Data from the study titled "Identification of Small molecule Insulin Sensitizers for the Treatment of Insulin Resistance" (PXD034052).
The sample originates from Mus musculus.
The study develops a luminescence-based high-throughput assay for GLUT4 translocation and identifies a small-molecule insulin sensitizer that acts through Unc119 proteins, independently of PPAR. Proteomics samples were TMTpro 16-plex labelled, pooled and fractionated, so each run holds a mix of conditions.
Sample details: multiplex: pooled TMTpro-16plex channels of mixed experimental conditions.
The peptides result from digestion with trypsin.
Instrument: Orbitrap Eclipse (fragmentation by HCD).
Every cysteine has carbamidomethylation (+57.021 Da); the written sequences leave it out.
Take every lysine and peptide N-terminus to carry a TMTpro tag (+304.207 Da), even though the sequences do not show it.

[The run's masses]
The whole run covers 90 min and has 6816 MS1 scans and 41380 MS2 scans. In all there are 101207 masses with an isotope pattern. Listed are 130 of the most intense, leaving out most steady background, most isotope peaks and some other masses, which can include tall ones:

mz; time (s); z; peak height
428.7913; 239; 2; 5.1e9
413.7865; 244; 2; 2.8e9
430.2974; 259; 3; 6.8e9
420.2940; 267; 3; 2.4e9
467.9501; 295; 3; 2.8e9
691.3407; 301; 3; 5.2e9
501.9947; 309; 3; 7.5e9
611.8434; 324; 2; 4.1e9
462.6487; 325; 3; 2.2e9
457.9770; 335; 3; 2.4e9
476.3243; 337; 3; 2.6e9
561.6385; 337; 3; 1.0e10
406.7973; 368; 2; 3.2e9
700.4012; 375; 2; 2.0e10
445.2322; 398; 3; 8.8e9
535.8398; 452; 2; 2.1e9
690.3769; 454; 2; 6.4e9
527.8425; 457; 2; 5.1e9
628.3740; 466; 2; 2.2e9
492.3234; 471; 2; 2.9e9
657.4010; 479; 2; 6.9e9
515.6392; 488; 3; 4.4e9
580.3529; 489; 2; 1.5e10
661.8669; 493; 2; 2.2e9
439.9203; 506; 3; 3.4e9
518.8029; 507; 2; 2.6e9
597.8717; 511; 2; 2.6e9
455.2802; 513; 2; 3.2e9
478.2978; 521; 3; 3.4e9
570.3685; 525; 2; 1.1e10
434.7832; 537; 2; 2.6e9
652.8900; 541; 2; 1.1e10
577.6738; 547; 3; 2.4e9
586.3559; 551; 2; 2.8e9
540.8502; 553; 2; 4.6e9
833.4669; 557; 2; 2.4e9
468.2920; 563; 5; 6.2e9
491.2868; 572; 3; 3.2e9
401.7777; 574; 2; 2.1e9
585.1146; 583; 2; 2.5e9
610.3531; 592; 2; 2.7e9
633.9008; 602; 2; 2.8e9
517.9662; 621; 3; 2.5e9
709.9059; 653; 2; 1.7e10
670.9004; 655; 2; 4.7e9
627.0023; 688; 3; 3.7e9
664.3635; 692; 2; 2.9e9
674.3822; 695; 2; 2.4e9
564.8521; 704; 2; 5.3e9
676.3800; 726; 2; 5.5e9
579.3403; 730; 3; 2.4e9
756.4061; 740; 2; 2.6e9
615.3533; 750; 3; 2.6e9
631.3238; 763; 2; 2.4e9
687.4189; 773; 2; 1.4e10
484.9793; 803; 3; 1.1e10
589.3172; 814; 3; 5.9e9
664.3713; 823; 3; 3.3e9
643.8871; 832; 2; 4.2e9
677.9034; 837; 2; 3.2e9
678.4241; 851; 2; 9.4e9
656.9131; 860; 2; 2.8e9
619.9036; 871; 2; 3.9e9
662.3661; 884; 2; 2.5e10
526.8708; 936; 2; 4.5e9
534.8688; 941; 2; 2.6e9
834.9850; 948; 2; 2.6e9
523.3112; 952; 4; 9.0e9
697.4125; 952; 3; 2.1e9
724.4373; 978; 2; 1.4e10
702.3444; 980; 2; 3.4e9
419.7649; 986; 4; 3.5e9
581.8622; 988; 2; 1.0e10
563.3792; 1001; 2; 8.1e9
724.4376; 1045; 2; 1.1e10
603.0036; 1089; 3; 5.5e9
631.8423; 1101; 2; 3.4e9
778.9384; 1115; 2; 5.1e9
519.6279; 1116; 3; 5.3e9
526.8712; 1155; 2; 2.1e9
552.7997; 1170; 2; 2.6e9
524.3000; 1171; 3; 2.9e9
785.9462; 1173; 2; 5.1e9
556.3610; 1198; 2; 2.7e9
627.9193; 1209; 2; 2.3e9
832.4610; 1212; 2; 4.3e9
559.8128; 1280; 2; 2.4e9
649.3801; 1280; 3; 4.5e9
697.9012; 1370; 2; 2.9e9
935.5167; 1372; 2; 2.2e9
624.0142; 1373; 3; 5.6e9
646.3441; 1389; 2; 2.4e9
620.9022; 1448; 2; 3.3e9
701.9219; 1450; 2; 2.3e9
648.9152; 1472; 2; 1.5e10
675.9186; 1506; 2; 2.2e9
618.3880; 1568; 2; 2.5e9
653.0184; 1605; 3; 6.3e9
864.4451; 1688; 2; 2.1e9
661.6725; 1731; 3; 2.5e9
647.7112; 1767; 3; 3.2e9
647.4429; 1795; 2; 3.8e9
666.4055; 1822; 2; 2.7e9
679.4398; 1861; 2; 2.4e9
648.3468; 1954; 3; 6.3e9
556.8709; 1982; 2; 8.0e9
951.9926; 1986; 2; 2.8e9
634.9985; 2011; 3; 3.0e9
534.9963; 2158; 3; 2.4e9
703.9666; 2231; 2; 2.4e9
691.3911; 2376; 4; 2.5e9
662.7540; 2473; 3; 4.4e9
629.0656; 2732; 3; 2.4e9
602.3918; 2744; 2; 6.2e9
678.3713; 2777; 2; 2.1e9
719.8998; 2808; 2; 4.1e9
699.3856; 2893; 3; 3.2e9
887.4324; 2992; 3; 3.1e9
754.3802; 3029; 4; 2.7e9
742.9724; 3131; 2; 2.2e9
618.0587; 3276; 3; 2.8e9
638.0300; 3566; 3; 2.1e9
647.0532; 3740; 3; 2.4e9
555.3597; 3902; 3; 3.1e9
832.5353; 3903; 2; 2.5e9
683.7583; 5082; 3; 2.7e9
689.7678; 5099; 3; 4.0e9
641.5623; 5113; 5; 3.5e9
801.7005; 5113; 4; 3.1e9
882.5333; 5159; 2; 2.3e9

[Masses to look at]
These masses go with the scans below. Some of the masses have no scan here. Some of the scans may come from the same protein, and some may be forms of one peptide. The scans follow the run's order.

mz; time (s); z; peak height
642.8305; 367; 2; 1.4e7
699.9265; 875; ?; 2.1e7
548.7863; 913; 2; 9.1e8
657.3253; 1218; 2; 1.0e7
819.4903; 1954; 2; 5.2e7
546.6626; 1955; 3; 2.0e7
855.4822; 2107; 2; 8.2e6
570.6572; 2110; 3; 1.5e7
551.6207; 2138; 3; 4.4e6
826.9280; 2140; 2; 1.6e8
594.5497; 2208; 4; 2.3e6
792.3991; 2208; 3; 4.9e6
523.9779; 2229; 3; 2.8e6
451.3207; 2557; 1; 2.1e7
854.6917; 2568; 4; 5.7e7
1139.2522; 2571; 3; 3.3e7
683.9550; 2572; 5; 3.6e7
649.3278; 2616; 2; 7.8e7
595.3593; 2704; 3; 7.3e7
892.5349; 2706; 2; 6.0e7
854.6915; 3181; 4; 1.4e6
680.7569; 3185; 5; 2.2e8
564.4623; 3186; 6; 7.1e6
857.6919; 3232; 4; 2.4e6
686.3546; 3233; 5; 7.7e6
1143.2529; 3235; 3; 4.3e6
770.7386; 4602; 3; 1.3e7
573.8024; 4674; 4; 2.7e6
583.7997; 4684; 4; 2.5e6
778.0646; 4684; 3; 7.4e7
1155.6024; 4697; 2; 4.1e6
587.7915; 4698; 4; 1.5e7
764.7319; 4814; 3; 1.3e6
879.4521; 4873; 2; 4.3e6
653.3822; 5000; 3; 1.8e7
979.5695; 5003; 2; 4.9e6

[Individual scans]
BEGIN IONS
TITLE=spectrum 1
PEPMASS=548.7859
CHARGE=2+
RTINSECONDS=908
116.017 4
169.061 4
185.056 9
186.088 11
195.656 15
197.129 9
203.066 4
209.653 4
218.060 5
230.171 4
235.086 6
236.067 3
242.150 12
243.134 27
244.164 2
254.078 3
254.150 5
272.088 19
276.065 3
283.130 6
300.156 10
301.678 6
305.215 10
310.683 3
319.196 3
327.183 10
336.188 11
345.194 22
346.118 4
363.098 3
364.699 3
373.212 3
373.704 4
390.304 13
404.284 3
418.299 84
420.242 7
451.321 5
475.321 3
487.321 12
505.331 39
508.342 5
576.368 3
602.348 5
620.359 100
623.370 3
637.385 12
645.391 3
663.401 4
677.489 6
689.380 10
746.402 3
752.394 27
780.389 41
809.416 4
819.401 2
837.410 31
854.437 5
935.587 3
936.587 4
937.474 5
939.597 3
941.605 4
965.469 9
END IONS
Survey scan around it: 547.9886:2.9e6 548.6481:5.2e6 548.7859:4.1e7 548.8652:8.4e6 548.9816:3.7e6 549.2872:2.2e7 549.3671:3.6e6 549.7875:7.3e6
Peak identities: 620.359: b(3) | 418.299: b(1) | 780.389: b(4) | 505.331: b(2) | 837.410: b(5) | 243.134: y(2)-NH3 | 752.394: a(4) | 390.304: a(1) | 487.321: b(2)-H2O | 242.150: y(2)-H2O | 186.088: GQ internal | 300.156: y(3)-NH3 | 305.215: whole tag | 965.469: b(6) | 185.056: SD-H2O internal | 218.060: CG internal | 602.348: b(3)-H2O | 937.474: a(6) | 346.118: CGQ internal | 203.066: SD internal | 809.416: a(5) | 363.098: SDC internal | 276.065: DC internal | 819.401: b(5)-H2O
Peptide matches:
#1 ISDCGQL (98%)
From: Peptidyl-prolyl cis-trans isomerase A (Ppia, P17742)

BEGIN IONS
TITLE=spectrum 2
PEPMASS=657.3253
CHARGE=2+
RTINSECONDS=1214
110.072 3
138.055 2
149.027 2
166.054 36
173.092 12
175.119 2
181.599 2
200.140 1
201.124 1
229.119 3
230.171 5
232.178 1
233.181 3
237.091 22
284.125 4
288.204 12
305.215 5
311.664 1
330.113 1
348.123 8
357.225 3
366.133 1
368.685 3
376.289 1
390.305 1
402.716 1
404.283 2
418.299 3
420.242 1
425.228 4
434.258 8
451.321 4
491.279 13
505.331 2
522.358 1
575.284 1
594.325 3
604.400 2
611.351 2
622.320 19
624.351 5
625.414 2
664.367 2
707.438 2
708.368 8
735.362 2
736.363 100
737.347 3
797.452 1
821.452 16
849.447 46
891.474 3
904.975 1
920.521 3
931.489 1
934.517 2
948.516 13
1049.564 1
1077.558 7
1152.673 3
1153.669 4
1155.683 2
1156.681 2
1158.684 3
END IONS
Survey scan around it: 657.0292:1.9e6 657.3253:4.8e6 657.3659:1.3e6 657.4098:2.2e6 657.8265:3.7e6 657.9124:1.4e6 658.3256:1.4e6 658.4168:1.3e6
Peak identities: 736.363: b(4) | 849.447: b(5) | 166.054: y(1) | 237.091: y(2) | 622.320: b(3) | 821.452: a(5) | 491.279: b(2) | 948.516: b(6) | 173.092: y(2)-CH4SO | 434.258: b(1) | 708.368: a(4) | 348.123: y(3)-H2O | 1077.558: b(7) | 305.215: whole tag | 594.325: a(3) | 229.119: VE internal | 920.521: a(6) | 1049.564: a(7) | 201.124: VE-CO internal | 366.133: y(3) | 931.489: b(6)-NH3
Peptide matches:
#1 EGMNIVEAM[+15.9949] (99%)
From: Peptidyl-prolyl cis-trans isomerase A (Ppia, P17742)

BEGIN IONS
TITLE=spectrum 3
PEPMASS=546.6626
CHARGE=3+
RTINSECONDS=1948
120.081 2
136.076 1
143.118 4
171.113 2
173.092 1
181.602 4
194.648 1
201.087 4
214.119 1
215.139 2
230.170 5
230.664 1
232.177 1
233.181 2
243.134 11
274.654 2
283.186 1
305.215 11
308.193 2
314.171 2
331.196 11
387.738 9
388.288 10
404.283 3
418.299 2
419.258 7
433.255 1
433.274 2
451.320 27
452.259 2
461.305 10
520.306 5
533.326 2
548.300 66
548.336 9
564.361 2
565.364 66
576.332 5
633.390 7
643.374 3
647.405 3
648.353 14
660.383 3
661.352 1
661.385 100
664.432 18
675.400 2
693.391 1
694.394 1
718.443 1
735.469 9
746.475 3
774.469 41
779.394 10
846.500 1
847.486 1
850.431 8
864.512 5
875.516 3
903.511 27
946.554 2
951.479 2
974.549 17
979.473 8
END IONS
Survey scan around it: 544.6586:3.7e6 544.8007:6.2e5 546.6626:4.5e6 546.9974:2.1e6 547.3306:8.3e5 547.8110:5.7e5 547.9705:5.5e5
Peak identities: 661.385: b(3) | 548.300: b(2) | 565.364: y(2) | 774.469: b(4) | 451.320: y(1) | 903.511: b(5) | 664.432: y(3) | 974.549: b(6) | 243.134: EL internal | 305.215: whole tag | 735.469: y(4) | 548.336: y(2)-NH3 | 419.258: b(1) | 633.390: a(3) | 520.306: a(2) | 864.512: y(5) | 143.118: AV-CO internal | 201.087: EA internal | 746.475: a(4) | 875.516: a(5) | 647.405: y(3)-NH3 | 643.374: b(3)-H2O | 314.171: LEA internal | 946.554: a(6) | 215.139: EL-CO internal | 171.113: AV internal | 173.092: EA-CO internal | 718.443: y(4)-NH3 | 847.486: y(5)-NH3 | 283.186: y(2)++ | 846.500: y(5)-H2O | 214.119: VN internal
Peptide matches:
#1 NELLEAVNK (99%)
From: Small kinetochore-associated protein (Knstrn, Q9D9Z1)

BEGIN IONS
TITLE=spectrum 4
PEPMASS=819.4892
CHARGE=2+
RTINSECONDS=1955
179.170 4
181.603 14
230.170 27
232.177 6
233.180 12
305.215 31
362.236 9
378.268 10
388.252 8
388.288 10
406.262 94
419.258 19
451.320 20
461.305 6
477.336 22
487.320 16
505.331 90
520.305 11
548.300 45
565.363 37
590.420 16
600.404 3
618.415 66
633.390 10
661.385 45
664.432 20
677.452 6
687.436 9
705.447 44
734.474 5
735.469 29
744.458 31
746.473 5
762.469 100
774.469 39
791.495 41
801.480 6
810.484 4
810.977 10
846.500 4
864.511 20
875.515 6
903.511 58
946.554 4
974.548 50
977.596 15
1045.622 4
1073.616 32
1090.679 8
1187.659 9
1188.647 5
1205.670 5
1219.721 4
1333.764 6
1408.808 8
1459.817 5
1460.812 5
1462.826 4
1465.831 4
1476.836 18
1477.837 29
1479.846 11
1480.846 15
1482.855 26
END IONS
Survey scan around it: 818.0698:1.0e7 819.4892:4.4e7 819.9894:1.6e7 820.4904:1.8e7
The same neutral mass as scan 3, in a different charge state and at about the same time. Shared peaks include scan 3's b(4), b(5), b(6), y(1), y(2), y(3), y(4) and y(5).
Peak identities: 903.511: b(5) | 974.548: b(6) | 661.385: b(3) | 548.300: b(2) | 774.469: b(4) | 565.363: y(2) | 1073.616: b(7) | 305.215: whole tag | 735.469: y(4) | 664.432: y(3) | 864.511: y(5) | 451.320: y(1) | 419.258: b(1) | 977.596: y(6) | 520.305: a(2) | 633.390: a(3) | 810.977: precursor-NH3++ | 1187.659: b(8) | 1090.679: y(7) | 875.515: a(5) | 746.473: a(4) | 810.484: precursor-H2O++ | 1219.721: y(8) | 946.554: a(6) | 1045.622: a(7) | 846.500: y(5)-H2O
Peptide matches:
#1 NELLEAVNK (99%)
From: Small kinetochore-associated protein (Knstrn, Q9D9Z1)

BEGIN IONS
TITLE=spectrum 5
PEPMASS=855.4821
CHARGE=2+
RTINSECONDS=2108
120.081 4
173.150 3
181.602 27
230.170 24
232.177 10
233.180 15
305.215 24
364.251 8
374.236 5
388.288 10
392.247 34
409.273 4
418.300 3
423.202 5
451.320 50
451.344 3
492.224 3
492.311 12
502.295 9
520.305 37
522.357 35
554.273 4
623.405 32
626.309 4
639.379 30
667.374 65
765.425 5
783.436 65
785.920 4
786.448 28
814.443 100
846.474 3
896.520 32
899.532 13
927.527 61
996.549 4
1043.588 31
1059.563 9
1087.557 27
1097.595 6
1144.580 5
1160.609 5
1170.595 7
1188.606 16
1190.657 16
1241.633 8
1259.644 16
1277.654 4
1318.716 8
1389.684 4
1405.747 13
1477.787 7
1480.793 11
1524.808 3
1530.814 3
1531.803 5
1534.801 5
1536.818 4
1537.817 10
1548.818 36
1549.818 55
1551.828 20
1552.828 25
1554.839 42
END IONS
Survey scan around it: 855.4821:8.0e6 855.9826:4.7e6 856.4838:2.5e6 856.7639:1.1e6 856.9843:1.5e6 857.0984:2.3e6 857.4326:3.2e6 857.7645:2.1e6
Peak identities: 814.443: b(4) | 667.374: b(3) | 783.436: y(4) | 927.527: b(5) | 451.320: y(1) | 520.305: b(2) | 522.357: y(2) | 392.247: b(1) | 896.520: y(5) | 623.405: y(3) | 1043.588: y(6) | 639.379: a(3) | 786.448: a(4) | 1087.557: b(6) | 305.215: whole tag | 1188.606: b(7) | 1259.644: b(8) | 1190.657: y(7) | 899.532: a(5) | 492.311: a(2) | 1059.563: a(6) | 502.295: b(2)-H2O | 1318.716: y(8) | 1241.633: b(8)-H2O | 364.251: a(1) | 1170.595: b(7)-H2O | 423.202: QFF internal | 1160.609: a(7) | 765.425: y(4)-H2O | 120.081: F immonium | 846.474: precursor-H2O++
Peptide matches:
#1 SQFFICTAK (99%)
From: Peptidyl-prolyl cis-trans isomerase A (Ppia, P17742)

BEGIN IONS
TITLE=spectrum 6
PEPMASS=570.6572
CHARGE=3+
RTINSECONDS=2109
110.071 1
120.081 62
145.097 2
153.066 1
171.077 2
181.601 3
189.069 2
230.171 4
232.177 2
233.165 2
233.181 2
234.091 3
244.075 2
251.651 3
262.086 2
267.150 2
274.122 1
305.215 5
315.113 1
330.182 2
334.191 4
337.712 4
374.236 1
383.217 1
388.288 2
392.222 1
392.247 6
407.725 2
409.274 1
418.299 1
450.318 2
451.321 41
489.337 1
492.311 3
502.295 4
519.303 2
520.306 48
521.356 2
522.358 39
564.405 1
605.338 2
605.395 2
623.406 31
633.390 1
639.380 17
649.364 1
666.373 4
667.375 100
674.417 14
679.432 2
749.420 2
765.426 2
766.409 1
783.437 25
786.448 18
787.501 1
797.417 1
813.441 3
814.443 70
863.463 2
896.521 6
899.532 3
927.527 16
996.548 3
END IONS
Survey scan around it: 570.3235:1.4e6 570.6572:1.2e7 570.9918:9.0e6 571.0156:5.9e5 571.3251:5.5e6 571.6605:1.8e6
Same neutral mass as scan 5, in a different charge state and at about the same time. The peaks in common include scan 5's b(3), b(4), b(5), y(1), y(2), y(3), y(4) and y(5).
Peak identities: 667.375: b(3) | 814.443: b(4) | 120.081: F immonium | 520.306: b(2) | 451.321: y(1) | 522.358: y(2) | 623.406: y(3) | 783.437: y(4) | 786.448: a(4) | 639.380: a(3) | 927.527: b(5) | 392.247: b(1) | 896.521: y(5) | 305.215: whole tag | 502.295: b(2)-H2O | 899.532: a(5) | 234.091: CT-CO internal | 492.311: a(2) | 605.395: y(3)-H2O | 765.426: y(4)-H2O | 262.086: CT internal | 244.075: CT-H2O internal | 274.122: IC internal | 766.409: y(4)-NH3 | 383.217: y(4)-H2O++ | 392.222: y(4)++ | 649.364: b(3)-H2O | 797.417: b(4)-NH3
Peptide matches:
#1 SQFFICTAK (99%)
From: Peptidyl-prolyl cis-trans isomerase A (Ppia, P17742)

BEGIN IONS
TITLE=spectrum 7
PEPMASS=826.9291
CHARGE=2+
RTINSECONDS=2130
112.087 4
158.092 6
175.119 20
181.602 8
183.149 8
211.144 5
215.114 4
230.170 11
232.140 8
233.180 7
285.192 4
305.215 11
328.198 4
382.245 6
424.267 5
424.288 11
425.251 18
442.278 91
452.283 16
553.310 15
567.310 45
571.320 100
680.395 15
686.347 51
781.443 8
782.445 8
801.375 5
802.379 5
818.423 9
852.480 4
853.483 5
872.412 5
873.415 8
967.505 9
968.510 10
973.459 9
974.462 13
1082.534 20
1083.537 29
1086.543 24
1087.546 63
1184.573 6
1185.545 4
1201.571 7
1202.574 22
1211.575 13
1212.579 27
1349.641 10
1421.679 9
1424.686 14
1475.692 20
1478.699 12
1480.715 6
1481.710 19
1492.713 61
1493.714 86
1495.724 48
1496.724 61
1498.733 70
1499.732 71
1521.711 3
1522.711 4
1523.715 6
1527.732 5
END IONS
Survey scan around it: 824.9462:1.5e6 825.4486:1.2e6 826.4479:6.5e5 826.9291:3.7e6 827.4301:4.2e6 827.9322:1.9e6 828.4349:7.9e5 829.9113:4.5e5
Peak identities: 571.320: y(5) | 442.278: y(4) | 686.347: y(6) | 567.310: b(2) | 1086.543: y(10) | 1082.534: b(7) | 175.119: y(1) | 425.251: y(4)-NH3 | 452.283: b(1) | 553.310: y(5)-H2O | 680.395: b(3) | 1211.575: b(8) | 424.288: a(1) | 305.215: whole tag | 968.510: b(6) isotope | 967.505: b(6) | 973.459: y(9) | 782.445: b(4) isotope | 781.443: b(4) | 183.149: PL-CO internal | 232.140: y(2) | 1201.571: y(11) | 158.092: y(1)-NH3 | 872.412: y(8) | 211.144: PL internal | 801.375: y(7) | 424.267: y(4)-H2O | 215.114: y(2)-NH3 | 852.480: b(5) | 328.198: y(3)-NH3 | 112.087: R-NH3 immonium
Peptide matches:
#1 FDITADDEPLGR (99%)
From: Peptidyl-prolyl cis-trans isomerase A (Ppia, P17742)

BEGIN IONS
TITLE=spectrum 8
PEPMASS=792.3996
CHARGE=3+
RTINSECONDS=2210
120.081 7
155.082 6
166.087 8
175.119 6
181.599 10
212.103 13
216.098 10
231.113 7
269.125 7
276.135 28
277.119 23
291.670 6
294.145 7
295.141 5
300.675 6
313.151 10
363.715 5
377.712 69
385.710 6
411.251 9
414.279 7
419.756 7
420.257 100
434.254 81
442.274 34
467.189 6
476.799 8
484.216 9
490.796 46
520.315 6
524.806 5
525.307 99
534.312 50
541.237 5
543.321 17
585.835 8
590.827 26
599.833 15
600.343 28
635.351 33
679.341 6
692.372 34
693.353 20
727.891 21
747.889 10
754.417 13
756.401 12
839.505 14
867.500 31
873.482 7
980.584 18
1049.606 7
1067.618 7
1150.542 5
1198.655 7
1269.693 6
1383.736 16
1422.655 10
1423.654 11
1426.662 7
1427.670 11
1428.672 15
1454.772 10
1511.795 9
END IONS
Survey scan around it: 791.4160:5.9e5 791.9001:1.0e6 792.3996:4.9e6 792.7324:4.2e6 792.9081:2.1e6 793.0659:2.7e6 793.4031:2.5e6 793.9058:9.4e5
Peak identities: 525.307: b(2)-H2O | 434.254: b(6)++ | 377.712: b(5)++ | 534.312: b(8)++ | 490.796: b(7)++ | 692.372: b(11)++ | 442.274: b(1) | 635.351: b(10)++ | 867.500: b(6) | 276.135: y(2)-H2O | 600.343: b(3) | 590.827: b(9)-H2O++ | 277.119: y(2)-NH3 | 727.891: b(12)++ | 980.584: b(7) | 543.321: b(2) | 1383.736: b(11) | 599.833: b(9)++ | 839.505: a(6) | 754.417: b(5) | 212.103: PN internal | 756.401: b(13)++ | 747.889: b(13)-NH3++ | 216.098: NT internal | 313.151: PNT internal | 1454.772: b(12) | 484.216: PNTNG internal | 1511.795: b(13) | 166.087: y(1) | 1049.606: b(8)-H2O | 269.125: GPN internal | 120.081: F immonium | 414.279: a(1) | 1067.618: b(8) | 1198.655: b(9) | 294.145: y(2) | 300.675: b(3)++ | 1269.693: b(10) | 155.082: GP internal | 291.670: b(3)-H2O++ | 295.141: PNT-H2O internal
Peptide matches:
#1 HTGPGILSMANAGPNTNGSQF (99%)
From: Peptidyl-prolyl cis-trans isomerase A (Ppia, P17742)

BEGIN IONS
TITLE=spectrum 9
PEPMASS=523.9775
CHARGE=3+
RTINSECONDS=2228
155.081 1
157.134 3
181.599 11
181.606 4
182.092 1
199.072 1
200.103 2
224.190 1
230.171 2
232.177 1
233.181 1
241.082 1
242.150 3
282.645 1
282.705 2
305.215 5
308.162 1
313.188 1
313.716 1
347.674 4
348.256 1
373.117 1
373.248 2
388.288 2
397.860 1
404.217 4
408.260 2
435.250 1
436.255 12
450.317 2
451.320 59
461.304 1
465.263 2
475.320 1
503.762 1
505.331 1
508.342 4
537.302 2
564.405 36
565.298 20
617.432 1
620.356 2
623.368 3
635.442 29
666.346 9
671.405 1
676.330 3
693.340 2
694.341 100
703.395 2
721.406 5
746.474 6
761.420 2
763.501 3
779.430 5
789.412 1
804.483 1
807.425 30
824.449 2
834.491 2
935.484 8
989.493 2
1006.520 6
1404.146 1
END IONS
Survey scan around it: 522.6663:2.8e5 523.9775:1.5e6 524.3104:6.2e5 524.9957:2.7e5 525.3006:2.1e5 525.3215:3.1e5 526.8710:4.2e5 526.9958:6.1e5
Peak identities: 694.341: b(3) | 451.320: y(1) | 564.405: y(2) | 807.425: b(4) | 635.442: y(3) | 565.298: b(2) | 436.255: b(1) | 666.346: a(3) | 935.484: b(5) | 746.474: y(4)-NH3 | 1006.520: b(6) | 305.215: whole tag | 779.430: a(4) | 763.501: y(4) | 242.150: LQ internal | 676.330: b(3)-H2O | 537.302: a(2) | 989.493: b(6)-NH3 | 200.103: QA internal | 408.260: a(1) | 282.705: y(2)++ | 617.432: y(3)-H2O | 313.188: LQA internal | 789.412: b(4)-H2O
Peptide matches:
#1 MEELQALK (99%)
From: Small kinetochore-associated protein (Knstrn, Q9D9Z1)

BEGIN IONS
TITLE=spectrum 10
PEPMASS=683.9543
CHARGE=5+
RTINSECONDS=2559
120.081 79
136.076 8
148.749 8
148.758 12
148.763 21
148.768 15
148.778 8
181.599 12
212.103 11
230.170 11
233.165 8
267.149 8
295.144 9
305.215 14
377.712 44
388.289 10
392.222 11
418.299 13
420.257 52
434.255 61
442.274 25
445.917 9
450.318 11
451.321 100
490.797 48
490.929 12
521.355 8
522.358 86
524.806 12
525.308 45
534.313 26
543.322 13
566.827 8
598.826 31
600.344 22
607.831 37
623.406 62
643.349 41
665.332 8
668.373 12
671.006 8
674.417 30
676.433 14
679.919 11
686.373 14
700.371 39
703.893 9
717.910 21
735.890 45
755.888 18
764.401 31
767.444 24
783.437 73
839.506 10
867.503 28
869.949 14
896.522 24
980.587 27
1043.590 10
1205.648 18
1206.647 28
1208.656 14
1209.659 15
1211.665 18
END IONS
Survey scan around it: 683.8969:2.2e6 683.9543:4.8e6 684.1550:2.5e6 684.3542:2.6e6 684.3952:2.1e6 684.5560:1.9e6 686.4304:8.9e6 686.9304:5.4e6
Against scan 8, the neutral mass is about 1040.56 Da heavier. The peaks in common include scan 8's b(2), b(3), b(5)++, b(6), b(6)++, b(7), b(7)++ and b(8)++.
Peak identities: 451.321: y(1) | 522.358: y(2) | 120.081: F immonium | 783.437: y(4) | 623.406: y(3) | 434.255: b(6)++ | 490.797: b(7)++ | 735.890: b(12)++ | 525.308: b(2)-H2O | 377.712: b(5)++ | 643.349: b(10)++ | 700.371: b(11)++ | 607.831: b(9)++ | 764.401: b(13)++ | 598.826: b(9)-H2O++ | 867.503: b(6) | 980.587: b(7) | 534.313: b(8)++ | 442.274: b(1) | 896.522: y(5) | 600.344: b(3) | 755.888: b(13)-NH3++ | 869.949: b(15)++ | 305.215: whole tag | 543.322: b(2) | 212.103: PN internal | 392.222: y(4)++ | 1043.590: y(6) | 839.506: a(6) | 295.144: FF internal | 267.149: FF-CO internal
Peptide matches:
#1 HTGPGILSM[+15.9949]ANAGPNTNGSQFFICTAK (99%)
From: Peptidyl-prolyl cis-trans isomerase A (Ppia, P17742)

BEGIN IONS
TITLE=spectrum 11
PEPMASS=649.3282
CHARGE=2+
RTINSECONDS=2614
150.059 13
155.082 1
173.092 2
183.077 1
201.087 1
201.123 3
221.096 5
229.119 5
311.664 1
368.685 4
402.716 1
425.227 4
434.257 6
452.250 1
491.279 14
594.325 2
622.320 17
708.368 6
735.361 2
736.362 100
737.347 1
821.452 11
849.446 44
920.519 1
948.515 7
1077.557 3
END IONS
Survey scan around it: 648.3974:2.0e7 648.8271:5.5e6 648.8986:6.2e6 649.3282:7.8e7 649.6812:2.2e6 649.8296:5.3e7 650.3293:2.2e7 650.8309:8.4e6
Against scan 2, this peptide measures about 15.99 Da lighter. The peaks in common include scan 2's b(1), b(2), b(3), b(4), b(5), b(6) and b(7). Moved by the same mass: that scan's y(1) to 150.059, y(2) to 221.096.
Peak identities: 736.362: b(4) | 849.446: b(5) | 622.320: b(3) | 491.279: b(2) | 150.059: y(1) | 821.452: a(5) | 948.515: b(6) | 434.257: b(1) | 708.368: a(4) | 229.119: VE internal | 221.096: y(2) | 1077.557: b(7) | 201.123: VE-CO internal | 173.092: EA-CO internal | 594.325: a(3) | 183.077: EA-H2O internal | 201.087: EA internal | 920.519: a(6)
Peptide matches:
#1 EGMNIVEAM (99%)
From: Peptidyl-prolyl cis-trans isomerase A (Ppia, P17742)

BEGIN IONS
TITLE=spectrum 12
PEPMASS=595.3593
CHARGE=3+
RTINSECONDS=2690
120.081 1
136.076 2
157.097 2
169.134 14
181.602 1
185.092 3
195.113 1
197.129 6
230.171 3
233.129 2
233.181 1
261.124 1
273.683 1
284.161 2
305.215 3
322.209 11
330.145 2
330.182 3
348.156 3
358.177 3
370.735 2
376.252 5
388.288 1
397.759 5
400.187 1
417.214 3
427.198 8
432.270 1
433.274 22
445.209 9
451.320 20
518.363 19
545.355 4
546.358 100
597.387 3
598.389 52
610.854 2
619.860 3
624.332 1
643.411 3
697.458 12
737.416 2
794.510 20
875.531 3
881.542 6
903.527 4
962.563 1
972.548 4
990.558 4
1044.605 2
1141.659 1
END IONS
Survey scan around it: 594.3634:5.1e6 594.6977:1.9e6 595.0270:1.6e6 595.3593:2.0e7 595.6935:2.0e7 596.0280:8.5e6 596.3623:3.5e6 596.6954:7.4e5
Peak identities: 546.358: b(3) | 598.389: y(2) | 433.274: b(2) | 794.510: y(4) | 451.320: y(1) | 518.363: a(3) | 169.134: PV-CO internal | 697.458: y(3) | 445.209: PPYS internal | 197.129: PV internal | 881.542: y(5) | 397.759: y(4)++ | 376.252: b(1) | 972.548: b(7)-H2O | 990.558: b(7) | 903.527: b(6) | 619.860: y(8)++ | 643.411: b(4) | 358.177: PPY internal | 185.092: SP internal | 305.215: whole tag | 348.156: PYS internal | 875.531: a(6) | 157.097: SP-CO internal | 136.076: Y immonium | 284.161: SPV internal | 330.145: PYS-H2O internal | 233.129: PY-CO internal | 1044.605: y(6) | 610.854: y(8)-H2O++ | 1141.659: y(7) | 432.270: y(5)-H2O++ | 962.563: a(7) | 261.124: PY internal | 120.081: F immonium | 195.113: PP internal
Peptide matches:
#1 AGLPPYSPVFK (99%)
From: Mitochondrial carrier homolog 1 (Mtch1, Q791T5)

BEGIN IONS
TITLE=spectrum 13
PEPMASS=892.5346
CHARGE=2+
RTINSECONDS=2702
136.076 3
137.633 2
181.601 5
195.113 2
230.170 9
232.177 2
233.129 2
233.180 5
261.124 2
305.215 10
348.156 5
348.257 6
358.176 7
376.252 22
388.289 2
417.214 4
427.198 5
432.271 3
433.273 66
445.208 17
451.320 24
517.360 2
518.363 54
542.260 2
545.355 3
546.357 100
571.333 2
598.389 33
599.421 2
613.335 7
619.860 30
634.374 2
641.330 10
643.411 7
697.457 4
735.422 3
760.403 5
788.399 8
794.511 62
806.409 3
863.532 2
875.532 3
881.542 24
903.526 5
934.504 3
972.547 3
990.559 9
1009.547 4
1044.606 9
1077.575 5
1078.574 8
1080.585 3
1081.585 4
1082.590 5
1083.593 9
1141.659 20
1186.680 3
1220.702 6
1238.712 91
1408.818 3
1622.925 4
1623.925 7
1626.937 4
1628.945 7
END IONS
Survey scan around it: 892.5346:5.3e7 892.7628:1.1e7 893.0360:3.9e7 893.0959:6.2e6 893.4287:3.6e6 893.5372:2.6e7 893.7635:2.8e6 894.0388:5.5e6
Same neutral mass as scan 12, at another charge and at about the same time. The peaks in common include that scan's y(1), y(2), y(3), y(4), y(5), y(6), y(7) and y(8)++.
Peak identities: 546.357: b(3) | 1238.712: y(8) | 433.273: b(2) | 794.511: y(4) | 518.363: a(3) | 598.389: y(2) | 619.860: y(8)++ | 451.320: y(1) | 881.542: y(5) | 376.252: b(1) | 1141.659: y(7) | 445.208: PPYS internal | 305.215: whole tag | 641.330: PPYSPV internal | 990.559: b(7) | 1044.606: y(6) | 643.411: b(4) | 358.176: PPY internal | 348.257: a(1) | 1220.702: y(8)-H2O | 348.156: PYS internal | 903.526: b(6) | 697.457: y(3) | 875.532: a(6) | 972.547: b(7)-H2O | 1408.818: y(10) | 432.271: y(5)-H2O++ | 1186.680: b(9) | 136.076: Y immonium | 233.129: PY-CO internal | 571.333: y(7)++ | 863.532: y(5)-H2O | 542.260: PPYSP internal | 261.124: PY internal | 195.113: PP internal
Peptide matches:
#1 AGLPPYSPVFK (99%)
From: Mitochondrial carrier homolog 1 (Mtch1, Q791T5)

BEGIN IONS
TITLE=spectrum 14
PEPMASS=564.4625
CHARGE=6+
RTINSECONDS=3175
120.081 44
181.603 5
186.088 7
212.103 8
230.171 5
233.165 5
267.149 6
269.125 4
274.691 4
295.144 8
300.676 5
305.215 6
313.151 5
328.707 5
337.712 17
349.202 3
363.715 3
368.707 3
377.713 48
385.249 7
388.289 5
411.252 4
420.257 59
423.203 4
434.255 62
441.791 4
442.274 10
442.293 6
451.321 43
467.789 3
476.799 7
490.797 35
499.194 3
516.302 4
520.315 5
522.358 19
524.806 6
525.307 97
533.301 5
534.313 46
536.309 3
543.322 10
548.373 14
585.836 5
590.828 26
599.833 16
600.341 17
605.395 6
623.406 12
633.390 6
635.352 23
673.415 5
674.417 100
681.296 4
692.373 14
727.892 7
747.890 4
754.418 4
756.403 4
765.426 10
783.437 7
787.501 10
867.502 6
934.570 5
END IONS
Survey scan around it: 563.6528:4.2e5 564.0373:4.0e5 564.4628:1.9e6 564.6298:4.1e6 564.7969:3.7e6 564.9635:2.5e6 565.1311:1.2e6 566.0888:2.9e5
Peak identities: no ion series assigned
Peptide matches: no peptide assigned

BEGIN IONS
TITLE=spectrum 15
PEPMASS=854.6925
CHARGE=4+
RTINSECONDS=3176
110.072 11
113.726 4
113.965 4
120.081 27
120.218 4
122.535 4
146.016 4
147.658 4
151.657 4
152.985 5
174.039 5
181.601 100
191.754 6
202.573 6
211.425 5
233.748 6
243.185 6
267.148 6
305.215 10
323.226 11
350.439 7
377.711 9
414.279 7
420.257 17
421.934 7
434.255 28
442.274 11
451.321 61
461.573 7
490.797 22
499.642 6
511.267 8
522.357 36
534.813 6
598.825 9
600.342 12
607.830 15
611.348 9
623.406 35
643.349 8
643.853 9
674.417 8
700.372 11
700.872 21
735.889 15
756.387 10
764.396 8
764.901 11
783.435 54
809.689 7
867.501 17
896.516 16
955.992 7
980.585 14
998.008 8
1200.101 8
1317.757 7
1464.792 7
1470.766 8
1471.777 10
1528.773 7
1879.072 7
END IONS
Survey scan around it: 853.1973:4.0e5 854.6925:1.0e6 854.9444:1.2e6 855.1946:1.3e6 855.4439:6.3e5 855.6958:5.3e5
Same neutral mass as scan 10, in a different charge state, but 10 min later. Recurring here: scan 10's b(11)++, b(12)++, b(13)++, y(1), y(2), y(3), y(4) and y(5).
Peak identities: 451.321: y(1) | 783.435: y(4) | 522.357: y(2) | 623.406: y(3) | 434.255: b(6)++ | 120.081: F immonium | 490.797: b(7)++ | 867.501: b(6) | 896.516: y(5) | 607.830: b(9)++ | 735.889: b(12)++ | 980.585: b(7) | 600.342: b(3) | 764.901: b(13)++ isotope | 110.072: H immonium | 700.372: b(11)++ | 442.274: b(1) | 1471.777: b(12) isotope | 305.215: whole tag | 377.711: b(5)++ | 643.853: b(10)++ isotope | 598.825: b(9)-H2O++ | 1470.766: b(12) | 643.349: b(10)++ | 764.396: b(13)++ | 414.279: a(1)
Peptide matches:
#1 HTGPGILSM[+15.9949]ANAGPNTNGSQFFICTAK (99%)
From: Peptidyl-prolyl cis-trans isomerase A (Ppia, P17742)

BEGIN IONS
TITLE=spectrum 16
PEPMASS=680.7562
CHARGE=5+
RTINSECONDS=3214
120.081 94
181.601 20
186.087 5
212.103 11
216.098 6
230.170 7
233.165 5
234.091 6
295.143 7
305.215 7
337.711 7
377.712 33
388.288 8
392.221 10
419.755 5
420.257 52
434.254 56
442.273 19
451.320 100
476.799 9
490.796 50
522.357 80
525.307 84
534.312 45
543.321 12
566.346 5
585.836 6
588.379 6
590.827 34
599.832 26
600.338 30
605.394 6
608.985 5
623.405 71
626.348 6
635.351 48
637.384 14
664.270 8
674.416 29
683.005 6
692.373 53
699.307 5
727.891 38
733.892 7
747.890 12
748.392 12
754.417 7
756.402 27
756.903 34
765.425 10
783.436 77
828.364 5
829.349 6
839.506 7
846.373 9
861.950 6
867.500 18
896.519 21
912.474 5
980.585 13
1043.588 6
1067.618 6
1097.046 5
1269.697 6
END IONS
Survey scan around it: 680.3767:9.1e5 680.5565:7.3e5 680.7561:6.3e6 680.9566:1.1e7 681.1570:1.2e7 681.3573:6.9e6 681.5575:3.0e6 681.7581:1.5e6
Compared with scan 10, the neutral mass is about 15.99 Da lighter. Recurring here: scan 10's b(8)++, y(1), y(2), y(3), y(4), y(4)++, y(5) and y(6). Moved by the same mass, divided by the ion's charge: scan 10's b(9)++ to 599.832, b(10)++ to 635.351, b(11)++ to 692.373, b(12)++ to 727.891, b(13)++ to 756.402.
Peak identities: 451.320: y(1) | 120.081: F immonium | 525.307: b(2)-H2O | 522.357: y(2) | 783.436: y(4) | 623.405: y(3) | 434.254: b(6)++ | 692.373: b(11)++ | 490.796: b(7)++ | 635.351: b(10)++ | 534.312: b(8)++ | 727.891: b(12)++ | 756.903: b(13)++ isotope | 590.827: b(9)-H2O++ | 377.712: b(5)++ | 600.338: b(3) | 756.402: b(13)++ | 599.832: b(9)++ | 896.519: y(5) | 442.273: b(1) | 867.500: b(6) | 980.585: b(7) | 748.392: b(13)-NH3++ isotope | 747.890: b(13)-NH3++ | 543.321: b(2) | 212.103: PN internal | 392.221: y(4)++ | 765.425: y(4)-H2O | 754.417: b(5) | 839.506: a(6) | 305.215: whole tag | 295.143: FF internal | 1269.697: b(10) | 861.950: b(15)++ | 605.394: y(3)-H2O | 216.098: NT internal | 1067.618: b(8) | 1043.588: y(6) | 626.348: b(10)-H2O++ | 1097.046: b(20)-NH3++ | 912.474: b(16)++ | 186.087: AN internal
Peptide matches:
#1 HTGPGILSMANAGPNTNGSQFFICTAK (99%)
From: Peptidyl-prolyl cis-trans isomerase A (Ppia, P17742)

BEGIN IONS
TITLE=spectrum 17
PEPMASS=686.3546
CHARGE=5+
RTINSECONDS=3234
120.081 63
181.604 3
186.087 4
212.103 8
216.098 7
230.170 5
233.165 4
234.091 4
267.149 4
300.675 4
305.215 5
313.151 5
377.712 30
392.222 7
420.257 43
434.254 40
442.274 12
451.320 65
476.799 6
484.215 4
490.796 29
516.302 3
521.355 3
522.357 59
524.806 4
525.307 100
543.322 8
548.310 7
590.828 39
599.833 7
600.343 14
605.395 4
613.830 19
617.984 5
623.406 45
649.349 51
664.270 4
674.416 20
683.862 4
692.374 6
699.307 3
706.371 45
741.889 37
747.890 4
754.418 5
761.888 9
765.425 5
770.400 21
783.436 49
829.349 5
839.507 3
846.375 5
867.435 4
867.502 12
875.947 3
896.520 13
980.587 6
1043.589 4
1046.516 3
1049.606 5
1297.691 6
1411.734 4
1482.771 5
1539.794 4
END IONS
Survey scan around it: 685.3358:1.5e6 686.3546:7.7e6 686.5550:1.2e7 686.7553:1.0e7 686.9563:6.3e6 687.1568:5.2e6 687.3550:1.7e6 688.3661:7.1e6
Against scan 16, this peptide measures about 27.99 Da heavier. Shared peaks include that scan's b(7)++, y(1), y(2), y(3), y(4), y(4)++, y(5) and y(6). Shifted by that mass, divided by the ion's charge: scan 16's b(8)++ to 548.310, b(9)++ to 613.830, b(10) to 1297.691, b(10)++ to 649.349, b(11)++ to 706.371.
Peak identities: 525.307: b(2)-H2O | 451.320: y(1) | 120.081: F immonium | 522.357: y(2) | 649.349: b(10)++ | 783.436: y(4) | 706.371: b(11)++ | 623.406: y(3) | 434.254: b(6)++ | 741.889: b(12)++ | 377.712: b(5)++ | 490.796: b(7)++ | 770.400: b(13)++ | 613.830: b(9)++ | 600.343: b(3) | 896.520: y(5) | 442.274: b(1) | 867.502: b(6) | 761.888: b(13)-NH3++ | 543.322: b(2) | 212.103: PN internal | 392.222: y(4)++ | 216.098: NT internal | 548.310: b(8)++ | 980.587: b(7) | 1297.691: b(10) | 765.425: y(4)-H2O | 1482.771: b(12) | 754.418: b(5) | 313.151: PNT internal | 305.215: whole tag | 1539.794: b(13) | 605.395: y(3)-H2O | 1043.589: y(6) | 1411.734: b(11) | 186.087: AN internal | 484.215: PNTNG internal | 867.435: b(15)-NH3++ | 300.675: b(3)++ | 839.507: a(6) | 1046.516: b(19)-H2O++ | 875.947: b(15)++
Peptide matches:
#1 HTGPGILS[+27.9949]MANAGPNTNGSQFFICTAK (90%)
From: Peptidyl-prolyl cis-trans isomerase A (Ppia, P17742)

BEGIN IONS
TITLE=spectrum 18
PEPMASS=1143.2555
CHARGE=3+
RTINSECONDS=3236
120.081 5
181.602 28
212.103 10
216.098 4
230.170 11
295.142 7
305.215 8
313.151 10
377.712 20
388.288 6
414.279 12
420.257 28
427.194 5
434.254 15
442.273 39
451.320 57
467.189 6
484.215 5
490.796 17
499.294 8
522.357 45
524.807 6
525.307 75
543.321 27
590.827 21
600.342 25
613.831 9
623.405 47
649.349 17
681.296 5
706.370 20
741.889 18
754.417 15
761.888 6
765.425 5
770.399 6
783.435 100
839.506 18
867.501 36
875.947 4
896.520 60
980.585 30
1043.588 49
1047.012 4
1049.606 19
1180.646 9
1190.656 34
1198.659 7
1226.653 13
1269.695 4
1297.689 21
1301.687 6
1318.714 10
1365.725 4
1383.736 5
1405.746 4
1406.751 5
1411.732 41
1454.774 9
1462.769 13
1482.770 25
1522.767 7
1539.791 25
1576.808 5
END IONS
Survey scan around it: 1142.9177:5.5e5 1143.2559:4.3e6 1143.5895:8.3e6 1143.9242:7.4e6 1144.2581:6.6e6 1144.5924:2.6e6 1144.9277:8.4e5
The same neutral mass as scan 17, in a different charge state and at about the same time. Recurring here: scan 17's b(13)++, b(15)++, y(1), y(2), y(3), y(4), y(5) and y(6).
Peak identities: 783.435: y(4) | 525.307: b(2)-H2O | 896.520: y(5) | 451.320: y(1) | 1043.588: y(6) | 623.405: y(3) | 522.357: y(2) | 1411.732: b(11) | 442.273: b(1) | 867.501: b(6) | 1190.656: y(7) | 980.585: b(7) | 543.321: b(2) | 600.342: b(3) | 1482.770: b(12) | 1539.791: b(13) | 1297.689: b(10) | 377.712: b(5)++ | 706.370: b(11)++ | 741.889: b(12)++ | 839.506: a(6) | 490.796: b(7)++ | 649.349: b(10)++ | 434.254: b(6)++ | 754.417: b(5) | 1226.653: b(9) | 1462.769: y(10) | 414.279: a(1) | 1318.714: y(8) | 313.151: PNT internal | 212.103: PN internal | 1454.774: a(12) | 613.831: b(9)++ | 305.215: whole tag | 295.142: FF internal | 1198.659: a(9) | 1522.767: b(13)-NH3 | 770.399: b(13)++ | 1301.687: y(8)-NH3 | 761.888: b(13)-NH3++ | 120.081: F immonium | 427.194: PNTN internal | 1576.808: y(11) | 1406.751: y(9) isotope | 1383.736: a(11) | 484.215: PNTNG internal | 765.425: y(4)-H2O | 1269.695: a(10) | 875.947: b(15)++ | 216.098: NT internal | 1405.746: y(9) | 1047.012: b(19)-NH3++
Peptide matches:
#1 HTGPGILS[+27.9949]MANAGPNTNGSQFFICTAK (70%)
From: Peptidyl-prolyl cis-trans isomerase A (Ppia, P17742), if the peptide is right

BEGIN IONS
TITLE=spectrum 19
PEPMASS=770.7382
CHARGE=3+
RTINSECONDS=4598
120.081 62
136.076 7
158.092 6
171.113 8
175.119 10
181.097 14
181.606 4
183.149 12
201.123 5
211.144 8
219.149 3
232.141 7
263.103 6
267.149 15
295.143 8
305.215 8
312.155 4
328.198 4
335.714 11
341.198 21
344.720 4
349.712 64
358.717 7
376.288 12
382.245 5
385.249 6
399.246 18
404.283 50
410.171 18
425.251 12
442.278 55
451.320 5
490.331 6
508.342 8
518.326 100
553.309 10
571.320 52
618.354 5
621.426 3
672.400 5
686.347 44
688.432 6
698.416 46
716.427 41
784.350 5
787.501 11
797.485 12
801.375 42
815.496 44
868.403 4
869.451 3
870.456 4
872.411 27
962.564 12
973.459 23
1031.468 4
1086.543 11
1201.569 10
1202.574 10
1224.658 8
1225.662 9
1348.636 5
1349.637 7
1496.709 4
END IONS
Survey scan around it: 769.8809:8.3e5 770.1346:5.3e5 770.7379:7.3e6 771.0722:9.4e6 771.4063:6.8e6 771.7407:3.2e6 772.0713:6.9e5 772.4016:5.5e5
Against scan 7, the neutral mass is about 657.35 Da heavier. The peaks in common include scan 7's y(4), y(5), y(6), y(7), y(8), y(9), y(10) and y(11). Moved by the same mass: scan 7's b(2) to 1224.658 (b(8) here).
Peak identities: 518.326: b(2) | 120.081: F immonium | 442.278: y(4) | 571.320: y(5) | 404.283: b(1) | 698.416: b(4)-H2O | 686.347: y(6) | 815.496: b(5) | 801.375: y(7) | 716.427: b(4) | 872.411: y(8) | 973.459: y(9) | 410.171: FFD internal | 267.149: FF-CO internal | 425.251: y(4)-NH3 | 183.149: PL-CO internal | 376.288: a(1) | 797.485: b(5)-H2O | 962.564: b(6) | 1086.543: y(10) | 787.501: a(5) | 175.119: y(1) | 1202.574: y(11) isotope | 553.309: y(5)-H2O | 1201.569: y(11) | 1225.662: b(8) isotope | 305.215: whole tag | 211.144: PL internal | 295.143: FF internal | 1224.658: b(8) | 171.113: LG internal | 232.141: y(2) | 1349.637: y(12) isotope | 263.103: FD internal | 158.092: y(1)-NH3 | 688.432: a(4) | 490.331: a(2) | 201.123: TV internal | 784.350: y(7)-NH3 | 1348.636: y(12) | 328.198: y(3)-NH3
Peptide matches:
#1 VNPTVFFDITADDEPLGR (99%)
From: Peptidyl-prolyl cis-trans isomerase A (Ppia, P17742)

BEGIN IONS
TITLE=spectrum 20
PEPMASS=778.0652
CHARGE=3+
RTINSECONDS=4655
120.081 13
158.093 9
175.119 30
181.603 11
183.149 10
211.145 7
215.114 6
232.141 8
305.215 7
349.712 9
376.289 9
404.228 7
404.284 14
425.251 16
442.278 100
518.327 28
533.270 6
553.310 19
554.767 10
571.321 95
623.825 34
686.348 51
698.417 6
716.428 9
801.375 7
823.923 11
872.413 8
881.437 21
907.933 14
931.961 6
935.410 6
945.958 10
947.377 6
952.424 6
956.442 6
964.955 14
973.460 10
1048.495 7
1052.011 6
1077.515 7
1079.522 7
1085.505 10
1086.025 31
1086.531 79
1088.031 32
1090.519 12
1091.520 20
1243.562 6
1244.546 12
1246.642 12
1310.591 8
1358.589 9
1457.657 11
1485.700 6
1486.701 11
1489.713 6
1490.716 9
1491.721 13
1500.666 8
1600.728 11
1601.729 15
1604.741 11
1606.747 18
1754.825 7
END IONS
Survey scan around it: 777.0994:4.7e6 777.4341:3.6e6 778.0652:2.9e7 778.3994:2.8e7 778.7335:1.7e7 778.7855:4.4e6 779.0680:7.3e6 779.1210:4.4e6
Compared with scan 19, the neutral mass is about 21.98 Da heavier. Shared peaks include that scan's y(1), y(2), y(4), y(5), y(6), y(7), y(8) and y(9). Moved by the same mass: that scan's b(8) to 1246.642.
Peak identities: 442.278: y(4) | 571.321: y(5) | 686.348: y(6) | 175.119: y(1) | 518.327: b(2) | 553.310: y(5)-H2O | 425.251: y(4)-NH3 | 404.284: b(1) | 964.955: y(17)++ | 907.933: y(16)++ | 120.081: F immonium | 1246.642: b(8) | 973.460: y(9) | 183.149: PL-CO internal | 376.289: a(1) | 716.428: b(4) | 158.093: y(1)-NH3 | 232.141: y(2) | 1500.666: y(13)-NH3 | 872.413: y(8) | 801.375: y(7) | 305.215: whole tag | 211.145: PL internal | 698.417: b(4)-H2O | 956.442: y(9)-NH3 | 215.114: y(2)-NH3
Peptide matches:
#1 VNPTVFFDITADDEPLGR plus a sodium ion in place of a proton (+21.982 Da), site not determined (90%)
From: Peptidyl-prolyl cis-trans isomerase A (Ppia, P17742)

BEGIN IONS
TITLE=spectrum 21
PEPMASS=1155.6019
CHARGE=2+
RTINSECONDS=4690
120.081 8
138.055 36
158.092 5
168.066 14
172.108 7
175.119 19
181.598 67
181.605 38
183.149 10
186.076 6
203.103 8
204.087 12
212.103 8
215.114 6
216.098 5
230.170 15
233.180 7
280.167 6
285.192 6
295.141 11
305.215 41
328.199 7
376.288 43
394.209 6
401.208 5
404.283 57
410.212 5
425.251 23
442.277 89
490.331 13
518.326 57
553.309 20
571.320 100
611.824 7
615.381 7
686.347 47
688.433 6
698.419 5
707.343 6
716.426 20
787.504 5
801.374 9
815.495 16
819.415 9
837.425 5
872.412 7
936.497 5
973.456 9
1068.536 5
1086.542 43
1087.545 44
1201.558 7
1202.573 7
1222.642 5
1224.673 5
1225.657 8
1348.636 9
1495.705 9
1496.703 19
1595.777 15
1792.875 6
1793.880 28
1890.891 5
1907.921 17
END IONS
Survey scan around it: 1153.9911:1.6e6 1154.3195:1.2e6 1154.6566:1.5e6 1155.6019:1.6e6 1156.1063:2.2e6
Same neutral mass as scan 19, at another charge, but 2 min later. Recurring here: that scan's y(4), y(5), y(6), y(7), y(8), y(9), y(10) and y(12).
Peak identities: 571.320: y(5) | 442.277: y(4) | 518.326: b(2) | 404.283: b(1) | 686.347: y(6) | 1087.545: y(10) isotope | 1086.542: y(10) | 376.288: a(1) | 305.215: whole tag | 425.251: y(4)-NH3 | 553.309: y(5)-H2O | 716.426: b(4) | 175.119: y(1) | 815.495: b(5) | 490.331: a(2) | 973.456: y(9) | 1348.636: y(12) | 801.374: y(7) | 1495.705: y(13) | 120.081: F immonium | 212.103: NP internal | 615.381: b(3) | 328.199: y(3)-NH3 | 872.412: y(8) | 688.433: a(4) | 215.114: y(2)-NH3 | 707.343: PTVFFD internal | 1792.875: y(16) | 787.504: a(5) | 158.092: y(1)-NH3 | 698.419: b(4)-H2O | 1068.536: y(10)-H2O
Peptide matches:
#1 VNPTVFFDITADDEPLGR (99%)
From: Peptidyl-prolyl cis-trans isomerase A (Ppia, P17742)

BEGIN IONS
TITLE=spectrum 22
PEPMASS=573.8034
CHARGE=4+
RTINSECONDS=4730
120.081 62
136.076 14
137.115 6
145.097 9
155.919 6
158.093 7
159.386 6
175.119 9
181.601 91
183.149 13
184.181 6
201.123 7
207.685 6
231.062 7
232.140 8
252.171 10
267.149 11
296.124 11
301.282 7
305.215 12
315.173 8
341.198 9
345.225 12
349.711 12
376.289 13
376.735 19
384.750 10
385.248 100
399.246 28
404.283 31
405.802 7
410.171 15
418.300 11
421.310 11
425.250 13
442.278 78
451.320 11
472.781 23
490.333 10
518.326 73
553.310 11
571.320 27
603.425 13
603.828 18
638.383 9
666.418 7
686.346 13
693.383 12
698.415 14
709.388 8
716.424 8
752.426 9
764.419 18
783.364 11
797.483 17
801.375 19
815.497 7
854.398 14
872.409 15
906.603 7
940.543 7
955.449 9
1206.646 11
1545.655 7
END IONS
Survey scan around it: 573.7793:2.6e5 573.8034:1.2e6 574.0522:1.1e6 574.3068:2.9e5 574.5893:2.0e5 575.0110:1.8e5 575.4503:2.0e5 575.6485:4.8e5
Peak identities: no ion series assigned
Peptide matches: unknown

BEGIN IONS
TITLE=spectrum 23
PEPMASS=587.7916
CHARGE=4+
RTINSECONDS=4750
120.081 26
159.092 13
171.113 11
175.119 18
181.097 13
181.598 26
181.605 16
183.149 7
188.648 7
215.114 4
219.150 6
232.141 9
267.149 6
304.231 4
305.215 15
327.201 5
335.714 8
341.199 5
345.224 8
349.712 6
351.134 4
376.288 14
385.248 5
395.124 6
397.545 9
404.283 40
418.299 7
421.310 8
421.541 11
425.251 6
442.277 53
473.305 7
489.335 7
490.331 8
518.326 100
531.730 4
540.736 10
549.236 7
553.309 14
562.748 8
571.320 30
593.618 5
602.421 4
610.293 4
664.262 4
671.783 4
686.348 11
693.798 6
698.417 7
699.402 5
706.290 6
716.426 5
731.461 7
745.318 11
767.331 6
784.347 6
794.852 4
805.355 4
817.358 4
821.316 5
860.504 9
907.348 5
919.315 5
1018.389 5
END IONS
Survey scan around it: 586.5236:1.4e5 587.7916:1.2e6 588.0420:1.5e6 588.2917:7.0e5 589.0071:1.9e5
Compared with scan 19, the neutral mass is about 37.94 Da heavier. Shared peaks include that scan's b(1), b(2), b(4), y(1), y(2), y(4), y(5) and y(6).
Peak identities: 518.326: b(2) | 442.277: y(4) | 404.283: b(1) | 571.320: y(5) | 120.081: F immonium | 175.119: y(1) | 305.215: whole tag | 376.288: a(1) | 553.309: y(5)-H2O | 171.113: LG internal | 686.348: y(6) | 232.141: y(2) | 490.331: a(2) | 345.224: y(3) | 562.748: y(10)++ | 698.417: b(4)-H2O | 767.331: y(13)++ | 425.251: y(4)-NH3 | 693.798: y(12)++ | 821.316: y(7)-H2O | 699.402: b(4)-NH3 | 716.426: b(4) | 215.114: y(2)-NH3
Peptide matches:
#1 VNPTVFFDITADDEPLGR and a calcium ion in place of two protons (+37.947 Da), position not fixed by the fragments (90%)
From: Peptidyl-prolyl cis-trans isomerase A (Ppia, P17742)

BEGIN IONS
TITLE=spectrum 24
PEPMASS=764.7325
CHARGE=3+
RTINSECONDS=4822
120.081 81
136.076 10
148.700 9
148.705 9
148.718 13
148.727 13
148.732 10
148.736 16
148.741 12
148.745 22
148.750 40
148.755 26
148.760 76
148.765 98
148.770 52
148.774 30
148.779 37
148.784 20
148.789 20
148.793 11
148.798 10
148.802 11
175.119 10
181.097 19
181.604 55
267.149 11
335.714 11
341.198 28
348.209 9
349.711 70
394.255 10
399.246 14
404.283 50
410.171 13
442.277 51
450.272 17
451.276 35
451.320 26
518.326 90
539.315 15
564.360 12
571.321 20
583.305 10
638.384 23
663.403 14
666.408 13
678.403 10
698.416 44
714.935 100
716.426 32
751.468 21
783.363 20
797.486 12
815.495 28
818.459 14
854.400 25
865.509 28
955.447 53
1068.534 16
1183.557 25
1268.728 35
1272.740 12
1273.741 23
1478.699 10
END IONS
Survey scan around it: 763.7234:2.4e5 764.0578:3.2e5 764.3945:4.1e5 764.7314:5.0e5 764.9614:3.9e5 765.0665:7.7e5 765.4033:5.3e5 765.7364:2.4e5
Peak identities: 518.326: b(2) | 120.081: F immonium | 955.447: y(9) | 442.277: y(4) | 404.283: b(1) | 698.416: b(4)-H2O | 716.426: b(4) | 815.495: b(5) | 854.400: y(8) | 1183.557: y(11) | 783.363: y(7) | 571.321: y(5) | 1068.534: y(10) | 410.171: FFD internal | 797.486: b(5)-H2O | 175.119: y(1)
Peptide matches:
#1 VNPTVFFDITAD[-18.0106]DEPLGR (45%)
#2 VNPTVFFDITADD[-18.0106]EPLGR (45%)
From: Peptidyl-prolyl cis-trans isomerase A (Ppia, P17742)

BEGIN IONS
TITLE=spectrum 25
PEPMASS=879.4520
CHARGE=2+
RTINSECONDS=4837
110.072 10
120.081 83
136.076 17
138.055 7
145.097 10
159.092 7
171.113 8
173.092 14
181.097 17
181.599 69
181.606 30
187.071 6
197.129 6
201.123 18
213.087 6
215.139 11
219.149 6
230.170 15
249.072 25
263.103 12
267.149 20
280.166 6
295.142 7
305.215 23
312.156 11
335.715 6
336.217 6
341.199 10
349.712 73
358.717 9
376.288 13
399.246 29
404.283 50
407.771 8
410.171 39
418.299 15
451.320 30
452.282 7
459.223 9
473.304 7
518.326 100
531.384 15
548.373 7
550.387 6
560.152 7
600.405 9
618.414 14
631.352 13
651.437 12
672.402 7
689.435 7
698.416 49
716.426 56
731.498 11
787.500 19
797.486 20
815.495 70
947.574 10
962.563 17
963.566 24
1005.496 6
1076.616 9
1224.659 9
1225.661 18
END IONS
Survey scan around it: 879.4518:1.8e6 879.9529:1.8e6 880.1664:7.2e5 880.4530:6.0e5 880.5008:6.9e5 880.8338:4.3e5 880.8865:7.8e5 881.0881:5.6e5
Relative to scan 21, this peptide measures about 552.30 Da lighter. Shared peaks include that scan's b(1), b(2), b(4) and b(5). Shifted by that mass: scan 21's y(7) to 249.072 (y(2) here).
Peak identities: 518.326: b(2) | 120.081: F immonium | 815.495: b(5) | 716.426: b(4) | 404.283: b(1) | 698.416: b(4)-H2O | 410.171: FFD internal | 249.072: y(2) | 305.215: whole tag | 797.486: b(5)-H2O | 787.500: a(5) | 962.563: b(6) | 376.288: a(1) | 1224.659: b(8)
Peptide matches:
#1 VNPTVFFDITADD (99%)
From: Peptidyl-prolyl cis-trans isomerase A (Ppia, P17742)

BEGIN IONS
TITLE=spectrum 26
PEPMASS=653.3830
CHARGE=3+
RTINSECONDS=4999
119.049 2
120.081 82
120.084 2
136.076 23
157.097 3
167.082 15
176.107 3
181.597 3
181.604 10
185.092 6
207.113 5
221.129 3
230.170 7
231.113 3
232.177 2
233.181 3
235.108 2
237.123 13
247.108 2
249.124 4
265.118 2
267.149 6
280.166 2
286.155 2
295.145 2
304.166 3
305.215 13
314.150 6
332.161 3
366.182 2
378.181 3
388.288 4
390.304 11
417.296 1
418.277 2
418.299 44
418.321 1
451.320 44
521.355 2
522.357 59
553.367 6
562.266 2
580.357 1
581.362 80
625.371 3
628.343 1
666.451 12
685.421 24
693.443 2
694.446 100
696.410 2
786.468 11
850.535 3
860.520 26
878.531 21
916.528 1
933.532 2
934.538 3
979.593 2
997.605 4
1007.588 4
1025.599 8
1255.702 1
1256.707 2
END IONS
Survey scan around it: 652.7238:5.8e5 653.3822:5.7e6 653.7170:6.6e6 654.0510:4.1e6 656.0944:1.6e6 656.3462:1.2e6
Peak identities: 694.446: b(3) | 120.081: F immonium | 581.362: b(2) | 522.357: y(2) | 418.299: b(1) | 451.320: y(1) | 860.520: b(5)-H2O | 685.421: y(3) | 136.076: Y immonium | 878.531: b(5) | 167.082: PS-H2O internal | 237.123: TY-CO internal | 305.215: whole tag | 666.451: a(3) | 786.468: y(4) | 390.304: a(1) | 1025.599: b(6) | 553.367: a(2) | 185.092: PS internal | 314.150: PSF-H2O internal | 267.149: FF-CO internal | 207.113: SF-CO internal | 997.605: a(6) | 1007.588: b(6)-H2O | 249.124: FT internal | 231.113: FT-H2O internal | 221.129: FT-CO internal | 850.535: a(5) | 332.161: PSF internal | 157.097: PS-CO internal | 235.108: SF internal | 247.108: TY-H2O internal | 1256.707: b(8)-H2O isotope | 933.532: y(5) | 295.145: FF internal | 265.118: TY internal | 1255.702: b(8)-H2O
Peptide matches:
#1 LYLPSFFTYAK (99%)
From: Mitochondrial carrier homolog 1 (Mtch1, Q791T5)

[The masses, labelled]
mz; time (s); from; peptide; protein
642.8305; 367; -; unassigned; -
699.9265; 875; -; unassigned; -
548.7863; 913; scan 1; ISDCGQL; Ppia
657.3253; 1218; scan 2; EGMNIVEAM[+15.9949]; Ppia
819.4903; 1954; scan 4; NELLEAVNK; Knstrn
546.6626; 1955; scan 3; NELLEAVNK; Knstrn
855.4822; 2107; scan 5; SQFFICTAK; Ppia
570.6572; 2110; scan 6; SQFFICTAK; Ppia
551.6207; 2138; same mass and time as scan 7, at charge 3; FDITADDEPLGR; Ppia
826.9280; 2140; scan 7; FDITADDEPLGR; Ppia
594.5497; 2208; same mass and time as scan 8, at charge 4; HTGPGILSMANAGPNTNGSQF; Ppia
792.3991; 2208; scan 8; HTGPGILSMANAGPNTNGSQF; Ppia
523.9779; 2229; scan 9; MEELQALK; Knstrn
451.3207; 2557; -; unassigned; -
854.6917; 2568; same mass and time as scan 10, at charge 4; HTGPGILSM[+15.9949]ANAGPNTNGSQFFICTAK; Ppia
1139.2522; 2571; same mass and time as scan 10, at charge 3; HTGPGILSM[+15.9949]ANAGPNTNGSQFFICTAK; Ppia
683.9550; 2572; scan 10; HTGPGILSM[+15.9949]ANAGPNTNGSQFFICTAK; Ppia
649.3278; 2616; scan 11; EGMNIVEAM; Ppia
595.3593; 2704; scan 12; AGLPPYSPVFK; Mtch1
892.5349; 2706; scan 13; AGLPPYSPVFK; Mtch1
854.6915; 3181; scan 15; HTGPGILSM[+15.9949]ANAGPNTNGSQFFICTAK; Ppia
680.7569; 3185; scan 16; HTGPGILSMANAGPNTNGSQFFICTAK; Ppia
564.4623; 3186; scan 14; unassigned; -
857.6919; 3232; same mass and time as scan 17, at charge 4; HTGPGILS[+27.9949]MANAGPNTNGSQFFICTAK; Ppia
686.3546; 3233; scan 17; HTGPGILS[+27.9949]MANAGPNTNGSQFFICTAK; Ppia
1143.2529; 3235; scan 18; HTGPGILS[+27.9949]MANAGPNTNGSQFFICTAK (uncertain); Ppia, if the peptide is right
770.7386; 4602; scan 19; VNPTVFFDITADDEPLGR; Ppia
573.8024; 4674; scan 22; unassigned; -
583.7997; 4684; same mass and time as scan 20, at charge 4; VNPTVFFDITADDEPLGR, carrying a sodium ion in place of a proton (+21.982 Da) at an undetermined site; Ppia
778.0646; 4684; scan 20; VNPTVFFDITADDEPLGR with a sodium ion in place of a proton (+21.982 Da) (unlocalised); Ppia
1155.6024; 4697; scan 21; VNPTVFFDITADDEPLGR; Ppia
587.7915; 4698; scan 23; VNPTVFFDITADDEPLGR + a calcium ion in place of two protons (+37.947 Da) (site open); Ppia
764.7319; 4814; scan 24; VNPTVFFDITAD[-18.0106]DEPLGR (site uncertain); Ppia
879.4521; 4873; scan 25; VNPTVFFDITADD; Ppia
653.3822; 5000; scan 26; LYLPSFFTYAK; Mtch1
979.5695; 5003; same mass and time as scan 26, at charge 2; LYLPSFFTYAK; Mtch1

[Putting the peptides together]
- Scans 1, 2, 5, 6, 7, 8, 10, 11, 15, 16, 17, 19, 20, 21, 23, 24 and 25: 8 peptides of Peptidyl-prolyl cis-trans isomerase A (Ppia, P17742). These scans cover residues 2-19, 92-118, 134-142 and 158-164 of its 164 residues. Scan 18 may belong here too.
- Scans 3, 4 and 9: 2 peptides of Small kinetochore-associated protein (Knstrn, Q9D9Z1). These scans cover residues 176-184 and 265-272 of its 312 residues.
- Scans 12, 13 and 26: 2 peptides of Mitochondrial carrier homolog 1 (Mtch1, Q791T5). These scans cover residues 127-137 and 344-354 of its 389 residues.